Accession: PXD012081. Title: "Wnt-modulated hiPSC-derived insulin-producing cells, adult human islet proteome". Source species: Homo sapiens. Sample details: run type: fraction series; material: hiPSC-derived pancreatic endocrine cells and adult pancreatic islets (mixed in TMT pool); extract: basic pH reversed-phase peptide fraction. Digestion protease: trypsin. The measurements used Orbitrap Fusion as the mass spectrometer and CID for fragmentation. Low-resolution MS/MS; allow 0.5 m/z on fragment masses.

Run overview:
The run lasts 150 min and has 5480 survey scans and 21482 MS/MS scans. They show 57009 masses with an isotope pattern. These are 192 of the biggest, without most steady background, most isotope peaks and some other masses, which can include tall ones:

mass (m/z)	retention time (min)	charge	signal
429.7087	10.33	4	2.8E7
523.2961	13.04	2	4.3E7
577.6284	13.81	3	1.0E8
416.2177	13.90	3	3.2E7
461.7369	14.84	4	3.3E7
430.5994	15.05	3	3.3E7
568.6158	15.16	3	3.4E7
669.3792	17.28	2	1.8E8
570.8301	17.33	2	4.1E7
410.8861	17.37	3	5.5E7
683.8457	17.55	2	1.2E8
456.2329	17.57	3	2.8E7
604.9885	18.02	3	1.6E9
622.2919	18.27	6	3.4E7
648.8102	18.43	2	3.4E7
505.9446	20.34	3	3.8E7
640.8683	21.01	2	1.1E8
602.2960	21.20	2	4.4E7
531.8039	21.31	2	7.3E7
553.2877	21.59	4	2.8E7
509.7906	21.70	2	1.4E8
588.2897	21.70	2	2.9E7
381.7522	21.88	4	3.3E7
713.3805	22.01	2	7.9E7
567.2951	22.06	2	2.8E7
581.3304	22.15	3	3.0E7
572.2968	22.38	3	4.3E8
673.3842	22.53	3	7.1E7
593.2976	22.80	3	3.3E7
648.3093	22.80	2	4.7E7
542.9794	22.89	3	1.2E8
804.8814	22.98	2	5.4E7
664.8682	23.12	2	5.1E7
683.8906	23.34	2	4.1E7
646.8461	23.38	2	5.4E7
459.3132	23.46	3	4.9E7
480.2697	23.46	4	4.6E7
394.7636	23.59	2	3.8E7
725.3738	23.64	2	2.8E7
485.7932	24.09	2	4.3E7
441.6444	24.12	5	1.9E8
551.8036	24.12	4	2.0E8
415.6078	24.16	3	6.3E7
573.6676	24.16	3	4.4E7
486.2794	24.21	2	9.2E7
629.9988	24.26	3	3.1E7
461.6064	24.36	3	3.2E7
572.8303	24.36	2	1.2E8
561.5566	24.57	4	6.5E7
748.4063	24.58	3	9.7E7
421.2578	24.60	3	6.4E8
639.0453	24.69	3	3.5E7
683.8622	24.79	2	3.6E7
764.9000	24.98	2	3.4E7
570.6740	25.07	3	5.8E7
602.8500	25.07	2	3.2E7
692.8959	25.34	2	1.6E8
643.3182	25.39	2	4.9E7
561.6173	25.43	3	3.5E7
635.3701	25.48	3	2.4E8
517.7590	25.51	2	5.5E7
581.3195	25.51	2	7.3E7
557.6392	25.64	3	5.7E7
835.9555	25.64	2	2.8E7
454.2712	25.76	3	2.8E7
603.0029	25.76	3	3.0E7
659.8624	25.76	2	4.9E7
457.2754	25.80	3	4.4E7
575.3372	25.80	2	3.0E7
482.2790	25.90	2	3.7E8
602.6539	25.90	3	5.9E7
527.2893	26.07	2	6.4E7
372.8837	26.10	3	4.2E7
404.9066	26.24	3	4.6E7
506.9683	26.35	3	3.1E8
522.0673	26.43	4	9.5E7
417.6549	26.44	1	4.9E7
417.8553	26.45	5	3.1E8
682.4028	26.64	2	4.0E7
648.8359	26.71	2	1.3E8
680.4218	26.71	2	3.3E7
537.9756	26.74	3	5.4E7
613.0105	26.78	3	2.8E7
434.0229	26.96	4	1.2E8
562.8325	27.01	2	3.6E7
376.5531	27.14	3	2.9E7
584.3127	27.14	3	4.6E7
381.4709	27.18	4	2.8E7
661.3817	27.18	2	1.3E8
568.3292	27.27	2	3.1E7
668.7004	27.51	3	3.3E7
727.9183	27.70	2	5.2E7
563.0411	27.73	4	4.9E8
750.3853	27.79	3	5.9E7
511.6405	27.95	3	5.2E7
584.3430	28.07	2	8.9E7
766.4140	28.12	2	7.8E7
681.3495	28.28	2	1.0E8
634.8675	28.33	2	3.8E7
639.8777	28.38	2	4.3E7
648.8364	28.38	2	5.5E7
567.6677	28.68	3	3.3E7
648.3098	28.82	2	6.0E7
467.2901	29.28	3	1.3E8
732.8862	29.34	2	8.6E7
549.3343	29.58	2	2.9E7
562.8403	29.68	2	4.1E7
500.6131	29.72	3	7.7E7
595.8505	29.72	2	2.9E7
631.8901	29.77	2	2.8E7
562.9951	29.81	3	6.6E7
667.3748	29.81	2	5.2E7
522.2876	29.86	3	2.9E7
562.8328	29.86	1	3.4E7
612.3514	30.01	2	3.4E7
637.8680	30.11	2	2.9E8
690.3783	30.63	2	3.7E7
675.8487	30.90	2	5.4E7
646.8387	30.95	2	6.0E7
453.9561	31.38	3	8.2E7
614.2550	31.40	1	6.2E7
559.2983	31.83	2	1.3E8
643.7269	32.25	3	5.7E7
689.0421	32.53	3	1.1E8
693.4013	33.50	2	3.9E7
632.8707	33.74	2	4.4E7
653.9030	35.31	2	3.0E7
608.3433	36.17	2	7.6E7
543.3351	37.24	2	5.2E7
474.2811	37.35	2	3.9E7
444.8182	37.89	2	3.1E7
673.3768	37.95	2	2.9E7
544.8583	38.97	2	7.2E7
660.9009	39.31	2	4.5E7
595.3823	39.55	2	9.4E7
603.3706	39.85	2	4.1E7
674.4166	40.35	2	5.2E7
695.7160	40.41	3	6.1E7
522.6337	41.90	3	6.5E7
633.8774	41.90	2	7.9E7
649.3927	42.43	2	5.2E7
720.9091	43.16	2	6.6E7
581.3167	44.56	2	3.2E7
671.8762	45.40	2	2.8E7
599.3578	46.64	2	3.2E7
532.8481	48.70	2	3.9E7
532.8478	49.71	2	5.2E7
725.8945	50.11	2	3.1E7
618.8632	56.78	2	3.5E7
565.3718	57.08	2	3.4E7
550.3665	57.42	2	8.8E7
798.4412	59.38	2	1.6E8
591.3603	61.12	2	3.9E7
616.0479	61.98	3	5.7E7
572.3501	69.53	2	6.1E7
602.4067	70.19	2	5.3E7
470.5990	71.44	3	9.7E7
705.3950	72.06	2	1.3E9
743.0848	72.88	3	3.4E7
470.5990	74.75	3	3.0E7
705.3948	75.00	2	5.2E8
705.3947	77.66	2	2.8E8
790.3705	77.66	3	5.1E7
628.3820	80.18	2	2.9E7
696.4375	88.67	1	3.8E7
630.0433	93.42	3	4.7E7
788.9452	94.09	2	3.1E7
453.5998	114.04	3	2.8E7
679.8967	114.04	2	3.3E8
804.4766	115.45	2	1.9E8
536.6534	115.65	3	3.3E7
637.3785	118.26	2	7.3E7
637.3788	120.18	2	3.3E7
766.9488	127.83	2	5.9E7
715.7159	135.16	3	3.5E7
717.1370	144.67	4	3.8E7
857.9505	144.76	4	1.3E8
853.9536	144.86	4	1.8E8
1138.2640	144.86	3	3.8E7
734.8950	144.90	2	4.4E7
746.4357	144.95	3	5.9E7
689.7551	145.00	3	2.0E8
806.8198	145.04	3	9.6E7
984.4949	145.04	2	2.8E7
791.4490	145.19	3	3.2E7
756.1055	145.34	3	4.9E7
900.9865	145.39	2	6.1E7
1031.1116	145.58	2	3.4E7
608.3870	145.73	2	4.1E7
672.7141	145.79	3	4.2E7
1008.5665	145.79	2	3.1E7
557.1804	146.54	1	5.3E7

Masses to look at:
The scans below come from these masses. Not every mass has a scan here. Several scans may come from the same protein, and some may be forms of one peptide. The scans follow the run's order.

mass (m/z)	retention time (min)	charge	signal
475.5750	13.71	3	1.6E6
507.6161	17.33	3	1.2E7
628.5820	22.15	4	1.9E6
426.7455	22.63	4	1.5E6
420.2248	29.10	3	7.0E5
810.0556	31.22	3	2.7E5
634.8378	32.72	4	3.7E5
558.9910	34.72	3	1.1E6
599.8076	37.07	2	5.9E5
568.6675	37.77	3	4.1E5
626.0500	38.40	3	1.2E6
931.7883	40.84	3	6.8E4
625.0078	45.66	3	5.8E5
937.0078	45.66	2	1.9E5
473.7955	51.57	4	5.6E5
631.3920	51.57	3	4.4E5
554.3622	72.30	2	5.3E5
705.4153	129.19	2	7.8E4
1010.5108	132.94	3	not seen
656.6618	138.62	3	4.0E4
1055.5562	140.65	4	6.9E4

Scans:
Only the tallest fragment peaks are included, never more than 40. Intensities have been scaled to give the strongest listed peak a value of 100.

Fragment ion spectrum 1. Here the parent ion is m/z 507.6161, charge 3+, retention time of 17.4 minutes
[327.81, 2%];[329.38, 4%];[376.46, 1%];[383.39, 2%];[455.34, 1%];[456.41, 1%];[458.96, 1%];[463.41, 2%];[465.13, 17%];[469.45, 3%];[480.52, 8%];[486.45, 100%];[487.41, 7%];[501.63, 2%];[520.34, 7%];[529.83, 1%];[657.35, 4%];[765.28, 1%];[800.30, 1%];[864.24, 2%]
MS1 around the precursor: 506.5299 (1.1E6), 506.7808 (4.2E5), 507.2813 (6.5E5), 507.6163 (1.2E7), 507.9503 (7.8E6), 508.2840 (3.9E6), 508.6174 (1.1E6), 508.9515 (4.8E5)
Ion assignments: {"463.41": "y2 +SK[TMT6plex]", "520.34": "y3 +G", "657.35": "y4 +H", "329.38": "y4++", "864.24": "b5"}
Interpretation: [TMT6plex]-IM[Oxidation]M[Oxidation]QVHGSK[TMT6plex] (prob. 90%)
From: Mitochondrial adenyl nucleotide antiporter SLC25A24 (SLC25A24, Q6NUK1)

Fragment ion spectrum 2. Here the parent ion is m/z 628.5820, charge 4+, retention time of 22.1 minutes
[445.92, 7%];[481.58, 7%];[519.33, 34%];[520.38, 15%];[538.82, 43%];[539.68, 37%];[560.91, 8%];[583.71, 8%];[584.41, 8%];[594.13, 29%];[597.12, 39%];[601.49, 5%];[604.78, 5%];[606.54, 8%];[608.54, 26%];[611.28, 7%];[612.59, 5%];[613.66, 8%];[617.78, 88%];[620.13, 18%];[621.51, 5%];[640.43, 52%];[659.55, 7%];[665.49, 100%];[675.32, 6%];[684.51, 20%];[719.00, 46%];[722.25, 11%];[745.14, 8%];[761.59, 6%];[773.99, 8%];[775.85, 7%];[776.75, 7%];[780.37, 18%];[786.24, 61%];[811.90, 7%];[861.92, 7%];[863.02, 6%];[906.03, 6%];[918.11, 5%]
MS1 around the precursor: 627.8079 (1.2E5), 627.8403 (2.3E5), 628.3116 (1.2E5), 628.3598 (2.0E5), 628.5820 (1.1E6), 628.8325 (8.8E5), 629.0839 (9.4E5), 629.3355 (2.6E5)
Ion assignments: {"519.33": "y5", "560.91": "y8++ +K[TMT6plex]ED", "617.78": "y9++ +L", "775.85": "y12++ +DSD", "861.92": "y14++ +TA", "601.49": "b3 +[TMT6plex]-RSQ", "445.92": "b6++ +TST", "538.82": "b8++ +AD", "583.71": "b12+++", "608.54": "y9-H2O++", "584.41": "b3-NH3", "684.51": "b4-H2O or b15+++", "520.38": "y5 isotope"}
Interpretation: [TMT6plex]-RSQTSTADSDLK[TMT6plex]EDGISSR (prob. 85%) or other (prob. 15%)
From: MAP/microtubule affinity-regulating kinase 3 (MARK3, P27448)

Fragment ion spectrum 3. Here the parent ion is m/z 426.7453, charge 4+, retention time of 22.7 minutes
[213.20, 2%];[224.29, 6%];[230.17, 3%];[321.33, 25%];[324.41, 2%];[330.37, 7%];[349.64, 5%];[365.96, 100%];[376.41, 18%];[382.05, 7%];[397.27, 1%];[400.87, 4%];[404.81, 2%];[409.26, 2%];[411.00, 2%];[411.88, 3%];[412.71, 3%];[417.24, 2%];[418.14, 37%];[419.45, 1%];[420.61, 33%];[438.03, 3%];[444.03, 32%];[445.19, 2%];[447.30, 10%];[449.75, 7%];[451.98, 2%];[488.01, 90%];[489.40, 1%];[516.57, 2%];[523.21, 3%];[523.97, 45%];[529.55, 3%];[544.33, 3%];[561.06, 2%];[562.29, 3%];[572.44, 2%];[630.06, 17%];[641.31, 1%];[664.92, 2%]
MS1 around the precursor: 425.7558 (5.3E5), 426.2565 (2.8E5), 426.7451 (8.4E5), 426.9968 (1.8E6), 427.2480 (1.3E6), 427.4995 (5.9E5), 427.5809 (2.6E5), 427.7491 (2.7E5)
Ion assignments: none made
Interpretation: unknown

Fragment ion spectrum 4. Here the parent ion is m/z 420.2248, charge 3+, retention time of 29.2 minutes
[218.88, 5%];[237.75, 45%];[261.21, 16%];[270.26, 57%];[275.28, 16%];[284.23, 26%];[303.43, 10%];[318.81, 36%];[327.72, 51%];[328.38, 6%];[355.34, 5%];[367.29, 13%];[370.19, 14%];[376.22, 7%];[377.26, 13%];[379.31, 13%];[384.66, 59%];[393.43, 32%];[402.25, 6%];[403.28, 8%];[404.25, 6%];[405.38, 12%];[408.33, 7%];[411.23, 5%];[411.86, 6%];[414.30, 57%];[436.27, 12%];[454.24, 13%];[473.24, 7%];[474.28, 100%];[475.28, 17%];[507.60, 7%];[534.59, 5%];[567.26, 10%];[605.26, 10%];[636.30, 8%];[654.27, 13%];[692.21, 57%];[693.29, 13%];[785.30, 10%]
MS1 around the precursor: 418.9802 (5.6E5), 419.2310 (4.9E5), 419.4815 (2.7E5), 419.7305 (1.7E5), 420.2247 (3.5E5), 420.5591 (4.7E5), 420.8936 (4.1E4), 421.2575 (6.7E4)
Ion assignments: {"377.26": "y3 +AMR", "474.28": "y4 +P", "237.75": "y4++", "605.26": "y5 +M", "303.43": "y5++", "692.21": "y6 +S", "403.28": "y7++ +I", "367.29": "b1 +[TMT6plex]-H", "454.24": "b2 +S", "567.26": "b3 +I", "284.23": "b3++", "654.27": "b4 +S", "327.72": "b4++", "785.30": "b5 +M", "393.43": "b5++", "436.27": "b2-H2O", "636.30": "b4-H2O", "318.81": "b4-H2O++", "414.30": "precursor-H2O+++", "475.28": "y4 isotope", "693.29": "y6 isotope"}
Interpretation: [TMT6plex]-HSISMPAMR (prob. 99%)
From: Isoform 4 of Tumor protein D52 (TPD52, P55327-4) (or a close relative)

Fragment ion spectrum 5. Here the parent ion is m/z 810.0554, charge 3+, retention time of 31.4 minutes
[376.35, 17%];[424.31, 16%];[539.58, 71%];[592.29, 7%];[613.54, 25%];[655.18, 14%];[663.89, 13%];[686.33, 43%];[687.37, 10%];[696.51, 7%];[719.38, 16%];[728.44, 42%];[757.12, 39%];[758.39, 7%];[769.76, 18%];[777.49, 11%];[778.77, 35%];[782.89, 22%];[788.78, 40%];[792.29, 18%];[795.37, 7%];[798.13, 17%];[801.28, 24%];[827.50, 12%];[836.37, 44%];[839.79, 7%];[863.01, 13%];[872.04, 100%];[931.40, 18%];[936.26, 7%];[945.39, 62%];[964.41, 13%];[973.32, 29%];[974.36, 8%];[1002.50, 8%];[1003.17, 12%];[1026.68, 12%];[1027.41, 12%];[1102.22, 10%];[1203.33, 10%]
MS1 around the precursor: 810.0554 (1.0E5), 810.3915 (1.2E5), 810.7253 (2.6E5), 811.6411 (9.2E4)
Ion assignments: {"376.35": "y1 +K[TMT6plex]", "686.33": "y3 +FY", "757.12": "y4 +A", "973.32": "y6 +TD", "1203.33": "y8 +TE", "1003.17": "y16++", "424.31": "b2 +[TMT6plex]-GH", "592.29": "b4 +PA", "964.41": "b8", "613.54": "b10++ +NM[Oxidation]", "663.89": "b11++ +T", "728.44": "b12++ +E", "778.77": "b13++ +T", "836.37": "b14++ +D", "872.04": "b15++ +A", "945.39": "b16++ +F", "1027.41": "b17++ +Y", "719.38": "b12-H2O++", "769.76": "b13-H2O++", "827.50": "b14-H2O++", "863.01": "b15-H2O++", "539.58": "b9++ or y2", "687.37": "y3 isotope", "974.36": "y6 isotope"}
Interpretation: [TMT6plex]-GHPAGGEENM[Oxidation]TETDAFYK[TMT6plex] (prob. 99%)
From: Caspase-6 (CASP6, P55212)

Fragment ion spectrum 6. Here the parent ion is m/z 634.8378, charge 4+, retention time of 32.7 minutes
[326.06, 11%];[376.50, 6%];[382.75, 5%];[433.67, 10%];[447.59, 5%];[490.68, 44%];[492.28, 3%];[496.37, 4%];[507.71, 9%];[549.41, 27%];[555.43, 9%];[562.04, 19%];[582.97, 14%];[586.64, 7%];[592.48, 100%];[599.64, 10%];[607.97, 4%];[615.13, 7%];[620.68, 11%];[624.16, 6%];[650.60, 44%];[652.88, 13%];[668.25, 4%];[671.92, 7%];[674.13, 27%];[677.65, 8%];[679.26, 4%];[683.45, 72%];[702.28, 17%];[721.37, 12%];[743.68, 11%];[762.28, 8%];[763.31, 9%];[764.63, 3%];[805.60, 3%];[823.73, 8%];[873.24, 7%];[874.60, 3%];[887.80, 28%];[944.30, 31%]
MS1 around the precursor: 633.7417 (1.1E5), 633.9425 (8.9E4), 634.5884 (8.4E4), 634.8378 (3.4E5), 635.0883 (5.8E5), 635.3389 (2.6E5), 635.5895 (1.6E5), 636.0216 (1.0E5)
Ion assignments: {"376.50": "y1 +K[TMT6plex]", "433.67": "y2 +G", "490.68": "y3 +G", "650.60": "y4 +C[Carbamidomethyl]", "326.06": "y4++", "679.26": "b8++", "743.68": "b9++ +E", "823.73": "b10++ +C[Carbamidomethyl]", "887.80": "b11++ +Q", "944.30": "b12++ +L", "683.45": "b13+++ +C[Carbamidomethyl]", "702.28": "b14+++ +G"}
Interpretation: [TMT6plex]-VHSGEK[TMT6plex]PYEC[Carbamidomethyl]QLC[Carbamidomethyl]GGK[TMT6plex] (prob. 99%)
From: Hypermethylated in cancer 2 protein (HIC2, Q96JB3)

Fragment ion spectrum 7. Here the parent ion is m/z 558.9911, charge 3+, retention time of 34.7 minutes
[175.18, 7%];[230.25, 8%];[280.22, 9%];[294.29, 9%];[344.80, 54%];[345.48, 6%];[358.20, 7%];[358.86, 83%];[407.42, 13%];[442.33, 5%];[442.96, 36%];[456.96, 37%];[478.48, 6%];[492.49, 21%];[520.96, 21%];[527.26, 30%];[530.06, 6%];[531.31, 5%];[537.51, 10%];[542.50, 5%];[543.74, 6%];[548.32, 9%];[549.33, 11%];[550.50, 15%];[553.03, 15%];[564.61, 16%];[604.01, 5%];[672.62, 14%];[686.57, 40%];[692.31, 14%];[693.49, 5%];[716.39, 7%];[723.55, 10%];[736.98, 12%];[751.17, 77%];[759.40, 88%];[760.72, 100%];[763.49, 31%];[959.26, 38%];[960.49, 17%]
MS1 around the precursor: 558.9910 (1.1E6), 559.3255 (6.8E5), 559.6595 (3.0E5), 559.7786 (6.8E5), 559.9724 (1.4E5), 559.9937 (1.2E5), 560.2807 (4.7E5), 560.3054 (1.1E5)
Ion assignments: {"175.18": "y1 +R", "548.32": "y4 +PFE", "692.31": "y6 +GS", "763.49": "y7 +A", "959.26": "y9 +PV", "294.29": "b1++ +[TMT6plex]-K[TMT6plex]", "716.39": "b2 +E", "358.86": "b2++", "407.42": "b3++ +P", "456.96": "b4++ +V", "492.49": "b5++ +A", "520.96": "b6++ +G", "564.61": "b7++ +S", "686.57": "b9++ +PF", "751.17": "b10++ +E", "531.31": "y4-NH3", "604.01": "b8-H2O++", "553.03": "precursor-H2O+++", "693.49": "y6 isotope"}
Interpretation: [TMT6plex]-K[TMT6plex]EPVAGSPFER (prob. 99%)
From: Hypermethylated in cancer 2 protein (HIC2, Q96JB3)

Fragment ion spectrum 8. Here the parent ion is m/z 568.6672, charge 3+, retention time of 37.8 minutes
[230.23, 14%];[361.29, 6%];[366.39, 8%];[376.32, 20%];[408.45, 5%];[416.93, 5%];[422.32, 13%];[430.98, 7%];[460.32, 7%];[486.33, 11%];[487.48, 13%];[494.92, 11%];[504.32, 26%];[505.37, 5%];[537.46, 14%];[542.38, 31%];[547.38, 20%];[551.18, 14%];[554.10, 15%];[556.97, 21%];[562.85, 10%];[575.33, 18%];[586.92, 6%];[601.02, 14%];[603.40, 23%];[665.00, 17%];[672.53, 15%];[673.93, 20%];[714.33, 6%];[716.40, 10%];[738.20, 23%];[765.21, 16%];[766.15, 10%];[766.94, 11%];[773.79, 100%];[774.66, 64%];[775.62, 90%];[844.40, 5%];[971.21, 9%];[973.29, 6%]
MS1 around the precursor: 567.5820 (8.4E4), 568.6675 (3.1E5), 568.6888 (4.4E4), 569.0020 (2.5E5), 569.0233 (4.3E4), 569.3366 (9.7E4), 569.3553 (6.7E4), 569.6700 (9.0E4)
Ion assignments: {"376.32": "y1 +K[TMT6plex]", "504.32": "y2 +Q", "603.40": "y3 +V", "716.40": "y4 +L", "844.40": "y5 +Q", "487.48": "y6++ +E", "672.53": "y9++ +VDR", "361.29": "b1 +[TMT6plex]-M", "460.32": "b2 +V", "575.33": "b3 +D", "366.39": "b4++ +R", "430.98": "b5++ +E", "494.92": "b6++ +Q", "551.18": "b7++ +L", "601.02": "b8++ +V", "665.00": "b9++ +Q", "714.33": "b4-NH3", "542.38": "b7-H2O++", "547.38": "a3", "562.85": "precursor-H2O+++", "505.37": "y2 isotope"}
Interpretation: [TMT6plex]-MVDREQLVQK[TMT6plex] (prob. 99%)
From: 14-3-3 protein gamma (YWHAG, P61981)

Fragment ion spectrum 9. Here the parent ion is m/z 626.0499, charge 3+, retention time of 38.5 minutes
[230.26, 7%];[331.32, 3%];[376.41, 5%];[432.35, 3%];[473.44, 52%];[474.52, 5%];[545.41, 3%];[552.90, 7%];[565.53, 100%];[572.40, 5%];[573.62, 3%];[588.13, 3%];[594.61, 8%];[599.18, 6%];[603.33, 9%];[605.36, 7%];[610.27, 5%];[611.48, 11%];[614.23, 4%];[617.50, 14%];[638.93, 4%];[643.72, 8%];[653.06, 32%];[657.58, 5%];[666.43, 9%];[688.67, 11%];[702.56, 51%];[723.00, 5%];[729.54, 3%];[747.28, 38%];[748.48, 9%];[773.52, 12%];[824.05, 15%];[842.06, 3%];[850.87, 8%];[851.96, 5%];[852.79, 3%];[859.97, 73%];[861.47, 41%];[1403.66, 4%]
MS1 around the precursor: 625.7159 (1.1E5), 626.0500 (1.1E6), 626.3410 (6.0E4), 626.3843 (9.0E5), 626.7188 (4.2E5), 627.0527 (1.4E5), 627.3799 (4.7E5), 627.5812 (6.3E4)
Ion assignments: {"376.41": "y1 +K[TMT6plex]", "473.44": "y2 +P", "572.40": "y3 +V", "565.53": "y6++ +K[TMT6plex]EA", "666.43": "y8++ +SD", "723.00": "y9++ +I", "773.52": "y10++ +T", "331.32": "b1 +[TMT6plex]-T", "432.35": "b2 +T", "545.41": "b3 +I", "747.28": "b5 +SD", "552.90": "b6++ +K[TMT6plex]", "617.50": "b7++ +E", "653.06": "b8++ +A", "702.56": "b9++ +V", "657.58": "y8-H2O++", "729.54": "b5-H2O", "643.72": "y4 or b8-H2O++", "474.52": "y2 isotope", "748.48": "b5 isotope"}
Interpretation: [TMT6plex]-TTISDK[TMT6plex]EAVPK[TMT6plex] (prob. 99%)
From: Microtubule-associated protein 2 (MAP2, P11137)

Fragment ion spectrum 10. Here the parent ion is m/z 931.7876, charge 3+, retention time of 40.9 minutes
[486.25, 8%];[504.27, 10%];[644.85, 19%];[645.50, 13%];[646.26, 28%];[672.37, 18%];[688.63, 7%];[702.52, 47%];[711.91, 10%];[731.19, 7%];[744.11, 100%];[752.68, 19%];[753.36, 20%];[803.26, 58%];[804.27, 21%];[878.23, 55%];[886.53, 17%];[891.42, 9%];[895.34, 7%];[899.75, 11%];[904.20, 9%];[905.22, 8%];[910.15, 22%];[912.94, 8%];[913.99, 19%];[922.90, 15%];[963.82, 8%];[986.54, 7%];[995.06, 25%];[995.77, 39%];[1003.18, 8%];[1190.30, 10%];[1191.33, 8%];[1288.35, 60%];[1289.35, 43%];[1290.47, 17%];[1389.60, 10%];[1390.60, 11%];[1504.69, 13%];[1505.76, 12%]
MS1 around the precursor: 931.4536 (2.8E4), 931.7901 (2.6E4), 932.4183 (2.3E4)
Ion assignments: {"504.27": "y2 +QK[TMT6plex]", "803.26": "y5 +PSD", "1003.18": "y7 +AE", "1288.35": "y10 +PST", "644.85": "y10++", "1389.60": "y11 +T", "646.26": "b8++", "702.52": "b9++ +L", "1504.69": "b10 +T", "752.68": "b10++", "895.34": "b13++ +PST", "995.77": "b15++ +AE", "486.25": "y2-H2O", "886.53": "b13-H2O++", "744.11": "b10-H2O++ or b10-NH3++", "804.27": "y5 isotope", "1289.35": "y10 isotope", "1505.76": "b10 isotope"}
Interpretation: [TMT6plex]-M[Oxidation]EFHDQQELTPSTAEPSDQK[TMT6plex] isolated at M+1 (prob. 90%)
From: Microtubule-associated protein 2 (MAP2, P11137)

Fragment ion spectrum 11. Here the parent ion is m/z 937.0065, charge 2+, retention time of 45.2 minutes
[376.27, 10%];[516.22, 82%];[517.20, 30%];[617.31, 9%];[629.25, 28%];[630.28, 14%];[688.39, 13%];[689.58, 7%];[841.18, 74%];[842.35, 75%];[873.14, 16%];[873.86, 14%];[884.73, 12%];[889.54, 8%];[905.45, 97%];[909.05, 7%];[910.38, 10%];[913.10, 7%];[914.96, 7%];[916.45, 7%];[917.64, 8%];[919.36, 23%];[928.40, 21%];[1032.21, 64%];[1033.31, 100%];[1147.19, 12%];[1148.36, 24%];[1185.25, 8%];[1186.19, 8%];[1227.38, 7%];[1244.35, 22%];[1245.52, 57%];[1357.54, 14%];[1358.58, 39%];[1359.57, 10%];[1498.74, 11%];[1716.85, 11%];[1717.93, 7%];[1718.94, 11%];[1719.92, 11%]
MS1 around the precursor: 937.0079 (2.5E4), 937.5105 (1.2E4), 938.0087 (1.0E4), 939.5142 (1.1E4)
Ion assignments: {"376.27": "y1 +K[TMT6plex]", "617.31": "y3 +LQ", "688.39": "y4 +A", "1032.21": "y7 +SQE", "1147.19": "y8 +N[Deamidated]", "1244.35": "y9 +P", "1357.54": "y10 +L", "516.22": "b4", "629.25": "b5 +L", "841.18": "b7 +PN[Deamidated]", "1185.25": "b10 +SQE", "1227.38": "y9-NH3", "910.38": "b8-H2O", "517.20": "b4 isotope", "630.28": "b5 isotope", "689.58": "y4 isotope"}
Interpretation: [TMT6plex]-GGGDLPN[Deamidated]SQEALQK[TMT6plex] (prob. 98%)
From: Putative hydrolase DDAH2 (DDAH2, O95865)

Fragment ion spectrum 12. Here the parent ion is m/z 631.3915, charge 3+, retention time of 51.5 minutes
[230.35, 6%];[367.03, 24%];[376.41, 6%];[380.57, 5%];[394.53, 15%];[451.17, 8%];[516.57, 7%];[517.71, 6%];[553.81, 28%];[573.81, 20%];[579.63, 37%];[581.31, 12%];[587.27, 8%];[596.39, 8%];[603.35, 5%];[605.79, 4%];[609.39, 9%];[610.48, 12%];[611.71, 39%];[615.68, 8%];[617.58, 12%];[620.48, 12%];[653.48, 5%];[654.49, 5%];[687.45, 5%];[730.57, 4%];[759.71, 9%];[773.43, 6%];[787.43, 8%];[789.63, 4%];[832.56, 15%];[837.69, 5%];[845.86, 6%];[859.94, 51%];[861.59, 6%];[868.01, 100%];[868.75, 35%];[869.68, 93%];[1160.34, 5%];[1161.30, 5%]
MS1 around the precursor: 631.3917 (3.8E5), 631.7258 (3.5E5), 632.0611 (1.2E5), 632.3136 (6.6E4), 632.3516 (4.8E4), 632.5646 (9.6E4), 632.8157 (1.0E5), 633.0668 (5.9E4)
Ion assignments: {"367.03": "y4++", "861.59": "y5 +E", "553.81": "y7++ +IM", "617.58": "y8++ +E", "653.48": "y9++ +A", "587.27": "b1 +[TMT6plex]-K[TMT6plex]", "787.43": "b3 +AE", "394.53": "b3++", "516.57": "b5++ +IM", "581.31": "b6++ +E", "859.94": "b9++ +SIK[TMT6plex]", "759.71": "a3"}
Interpretation: [TMT6plex]-K[TMT6plex]AEIMESIK[TMT6plex]R (prob. 99%)
From: Structural maintenance of chromosomes protein 1A (SMC1A, Q14683)

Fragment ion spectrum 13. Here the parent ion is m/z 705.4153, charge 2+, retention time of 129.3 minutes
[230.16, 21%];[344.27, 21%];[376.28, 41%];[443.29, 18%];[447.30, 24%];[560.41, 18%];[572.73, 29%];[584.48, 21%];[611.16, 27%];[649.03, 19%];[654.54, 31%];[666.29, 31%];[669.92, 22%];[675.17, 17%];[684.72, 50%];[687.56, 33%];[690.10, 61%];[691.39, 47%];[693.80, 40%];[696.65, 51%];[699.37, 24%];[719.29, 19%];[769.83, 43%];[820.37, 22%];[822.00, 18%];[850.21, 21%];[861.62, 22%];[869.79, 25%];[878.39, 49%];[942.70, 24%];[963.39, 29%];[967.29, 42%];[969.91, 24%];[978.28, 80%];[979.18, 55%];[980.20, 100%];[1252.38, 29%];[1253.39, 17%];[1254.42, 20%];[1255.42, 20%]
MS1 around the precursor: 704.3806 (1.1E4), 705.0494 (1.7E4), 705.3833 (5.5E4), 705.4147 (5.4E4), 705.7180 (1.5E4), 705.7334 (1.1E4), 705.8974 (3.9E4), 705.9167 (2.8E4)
Ion assignments: {"376.28": "y1 +K[TMT6plex]", "447.30": "y2 +A", "560.41": "y3 +I", "691.39": "y4 +M", "820.37": "y5 +E", "344.27": "b1 +[TMT6plex]-N", "443.29": "b2 +V", "719.29": "b4 +FE", "963.39": "b6 +MI", "696.65": "precursor-H2O++"}
Interpretation: [TMT6plex]-NVFEMIAK[TMT6plex] (prob. 99%)
From: DnaJ homolog subfamily C member 21 (DNAJC21, Q5F1R6)

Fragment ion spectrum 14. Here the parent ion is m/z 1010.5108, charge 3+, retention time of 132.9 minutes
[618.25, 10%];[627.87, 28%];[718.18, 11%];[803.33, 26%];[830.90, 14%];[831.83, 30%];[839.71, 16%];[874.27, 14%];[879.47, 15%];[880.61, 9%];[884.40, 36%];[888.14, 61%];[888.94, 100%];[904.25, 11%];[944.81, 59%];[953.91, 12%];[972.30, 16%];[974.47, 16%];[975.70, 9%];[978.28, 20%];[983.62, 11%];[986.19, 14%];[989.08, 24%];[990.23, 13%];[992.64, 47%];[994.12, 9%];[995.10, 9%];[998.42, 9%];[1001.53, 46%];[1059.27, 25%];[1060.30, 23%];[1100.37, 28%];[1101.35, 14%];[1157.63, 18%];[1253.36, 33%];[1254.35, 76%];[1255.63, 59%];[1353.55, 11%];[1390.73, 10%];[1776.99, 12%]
Ion assignments: {"994.12": "y8", "1254.35": "y10 +PY", "627.87": "y10++", "1353.55": "y11 +V", "986.19": "y17++", "618.25": "b4", "972.30": "b8", "1059.27": "b9 +S", "888.94": "b16++", "1157.63": "b20++", "879.47": "b16-H2O++ or y7", "1390.73": "b12 or b24-H2O++"}
Interpretation: [TMT6plex]-TSSISGPLSPAYTGQVPYN[Deamidated]YNQLEGR (prob. 60%) or [TMT6plex]-TSSISGPLSPAYTGQVPYNYN[Deamidated]QLEGR (prob. 15%) or [TMT6plex]-TSSISGPLSPAYTGQVPYNYNQ[Deamidated]LEGR (prob. 5%) or [TMT6plex]-TSSISGPLSPAYTGQ[Deamidated]VPYNYNQLEGR (prob. 5%)
From: Isoform 2 of Spectrin beta chain, non-erythrocytic 1 (SPTBN1, Q01082-3)

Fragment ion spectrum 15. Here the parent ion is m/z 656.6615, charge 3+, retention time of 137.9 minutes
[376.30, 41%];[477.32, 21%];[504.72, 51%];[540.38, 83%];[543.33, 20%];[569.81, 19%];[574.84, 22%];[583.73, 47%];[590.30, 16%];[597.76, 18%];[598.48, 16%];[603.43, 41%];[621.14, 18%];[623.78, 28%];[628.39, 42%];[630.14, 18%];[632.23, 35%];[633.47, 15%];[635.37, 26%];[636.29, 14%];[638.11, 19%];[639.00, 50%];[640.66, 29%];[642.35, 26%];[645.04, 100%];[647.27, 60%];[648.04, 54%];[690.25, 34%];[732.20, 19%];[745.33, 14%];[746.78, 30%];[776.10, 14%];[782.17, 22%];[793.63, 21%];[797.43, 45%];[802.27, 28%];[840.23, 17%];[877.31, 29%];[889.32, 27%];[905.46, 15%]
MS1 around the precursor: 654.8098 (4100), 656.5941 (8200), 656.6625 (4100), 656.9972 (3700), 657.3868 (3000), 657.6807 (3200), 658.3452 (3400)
Ion assignments: {"632.23": "y5", "745.33": "y6 +L", "802.27": "y7 +G", "889.32": "y8 +S", "639.00": "y12++", "877.31": "b6", "540.38": "b8++ +MA", "583.73": "b9++ +S", "782.17": "b13++", "840.23": "b14++ +D", "574.84": "b9-H2O++", "603.43": "b10-H2O++"}
Interpretation: [TMT6plex]-ISDFGQMASGLNIDDR (prob. 90%)
From: Microtubule-associated protein 2 (MAP2, P11137)

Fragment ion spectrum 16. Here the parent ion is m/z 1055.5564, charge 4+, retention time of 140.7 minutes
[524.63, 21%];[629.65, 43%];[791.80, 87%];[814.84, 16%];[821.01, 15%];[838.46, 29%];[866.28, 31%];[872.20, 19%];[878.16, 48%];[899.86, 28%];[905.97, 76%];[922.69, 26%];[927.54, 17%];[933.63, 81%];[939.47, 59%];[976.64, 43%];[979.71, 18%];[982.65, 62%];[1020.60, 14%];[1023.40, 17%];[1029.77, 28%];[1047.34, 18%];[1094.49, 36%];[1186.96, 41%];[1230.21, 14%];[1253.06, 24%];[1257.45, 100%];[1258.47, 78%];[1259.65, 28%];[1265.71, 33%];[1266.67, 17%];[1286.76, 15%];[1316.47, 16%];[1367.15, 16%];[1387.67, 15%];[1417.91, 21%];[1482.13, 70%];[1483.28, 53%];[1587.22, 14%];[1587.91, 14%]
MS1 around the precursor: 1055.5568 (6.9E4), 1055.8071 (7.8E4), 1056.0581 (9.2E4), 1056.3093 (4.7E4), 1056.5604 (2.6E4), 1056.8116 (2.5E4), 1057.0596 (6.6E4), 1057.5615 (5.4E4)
Ion assignments: {"1047.34": "y7", "524.63": "y7++", "1257.45": "y9 +PL", "629.65": "y9++", "1387.67": "y25++", "866.28": "b14++", "922.69": "b15++ +L", "979.71": "b16++ +N", "1023.40": "b17++ +S", "1094.49": "b19++ +AA", "1186.96": "b21++ +NA", "1230.21": "b22++ +S", "1265.71": "b23++ +A", "1316.47": "b24++ +T", "1367.15": "b25++ +T", "1482.13": "b27++ +TE", "1587.22": "b29++ +PL", "1253.06": "b32+++ +PEK[TMT6plex]", "1258.47": "y9 isotope"}
Interpretation: [TMT6plex]-VGGTK[TMT6plex]PAGGDFGEVLNSAANASATTTEPLPEK[TMT6plex]TQES (prob. 90%)
From: Isoform 4 of Tumor protein D52 (TPD52, P55327-4) (or a close relative)

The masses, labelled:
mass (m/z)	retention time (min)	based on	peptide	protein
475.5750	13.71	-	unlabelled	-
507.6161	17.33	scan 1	[TMT6plex]-IM[Oxidation]M[Oxidation]QVHGSK[TMT6plex]	SLC25A24
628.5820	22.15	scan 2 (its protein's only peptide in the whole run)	[TMT6plex]-RSQTSTADSDLK[TMT6plex]EDGISSR	MARK3 (rests on one peptide)
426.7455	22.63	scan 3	unlabelled	-
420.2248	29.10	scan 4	[TMT6plex]-HSISMPAMR	TPD52 (or a close relative)
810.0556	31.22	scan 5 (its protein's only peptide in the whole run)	[TMT6plex]-GHPAGGEENM[Oxidation]TETDAFYK[TMT6plex]	CASP6 (rests on one peptide)
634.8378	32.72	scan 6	[TMT6plex]-VHSGEK[TMT6plex]PYEC[Carbamidomethyl]QLC[Carbamidomethyl]GGK[TMT6plex]	HIC2
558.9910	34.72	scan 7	[TMT6plex]-K[TMT6plex]EPVAGSPFER	HIC2
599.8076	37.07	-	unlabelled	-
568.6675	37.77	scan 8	[TMT6plex]-MVDREQLVQK[TMT6plex]	YWHAG
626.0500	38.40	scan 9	[TMT6plex]-TTISDK[TMT6plex]EAVPK[TMT6plex]	MAP2
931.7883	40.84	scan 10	[TMT6plex]-M[Oxidation]EFHDQQELTPSTAEPSDQK[TMT6plex] isolated at M+1	MAP2
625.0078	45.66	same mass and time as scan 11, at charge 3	[TMT6plex]-GGGDLPN[Deamidated]SQEALQK[TMT6plex]	DDAH2
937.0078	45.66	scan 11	[TMT6plex]-GGGDLPN[Deamidated]SQEALQK[TMT6plex]	DDAH2
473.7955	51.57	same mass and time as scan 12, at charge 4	[TMT6plex]-K[TMT6plex]AEIMESIK[TMT6plex]R	SMC1A
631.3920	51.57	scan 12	[TMT6plex]-K[TMT6plex]AEIMESIK[TMT6plex]R	SMC1A
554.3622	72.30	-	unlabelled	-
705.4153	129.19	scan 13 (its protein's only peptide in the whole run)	[TMT6plex]-NVFEMIAK[TMT6plex]	DNAJC21 (rests on one peptide)
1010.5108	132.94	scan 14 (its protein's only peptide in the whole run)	[TMT6plex]-TSSISGPLSPAYTGQVPYN[Deamidated]YNQLEGR (site uncertain)	SPTBN1 (rests on one peptide)
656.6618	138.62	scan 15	[TMT6plex]-ISDFGQMASGLNIDDR	MAP2
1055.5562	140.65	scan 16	[TMT6plex]-VGGTK[TMT6plex]PAGGDFGEVLNSAANASATTTEPLPEK[TMT6plex]TQES	TPD52 (or a close relative)

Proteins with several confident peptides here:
- Scans 4 and 16: 2 peptides of Isoform 4 of Tumor protein D52 (TPD52, P55327-4). These scans cover residues 144-152 and 171-206 of its 207 residues. Each could also come from a close relative.
- Scans 6 and 7: 2 peptides of Hypermethylated in cancer 2 protein (HIC2, Q96JB3). These scans cover residues 342-352 and 582-597 of its 615 residues.
- Scans 9, 10 and 15: 3 peptides of Microtubule-associated protein 2 (MAP2, P11137). These scans cover residues 159-178, 448-458 and 1050-1065 of its 1827 residues.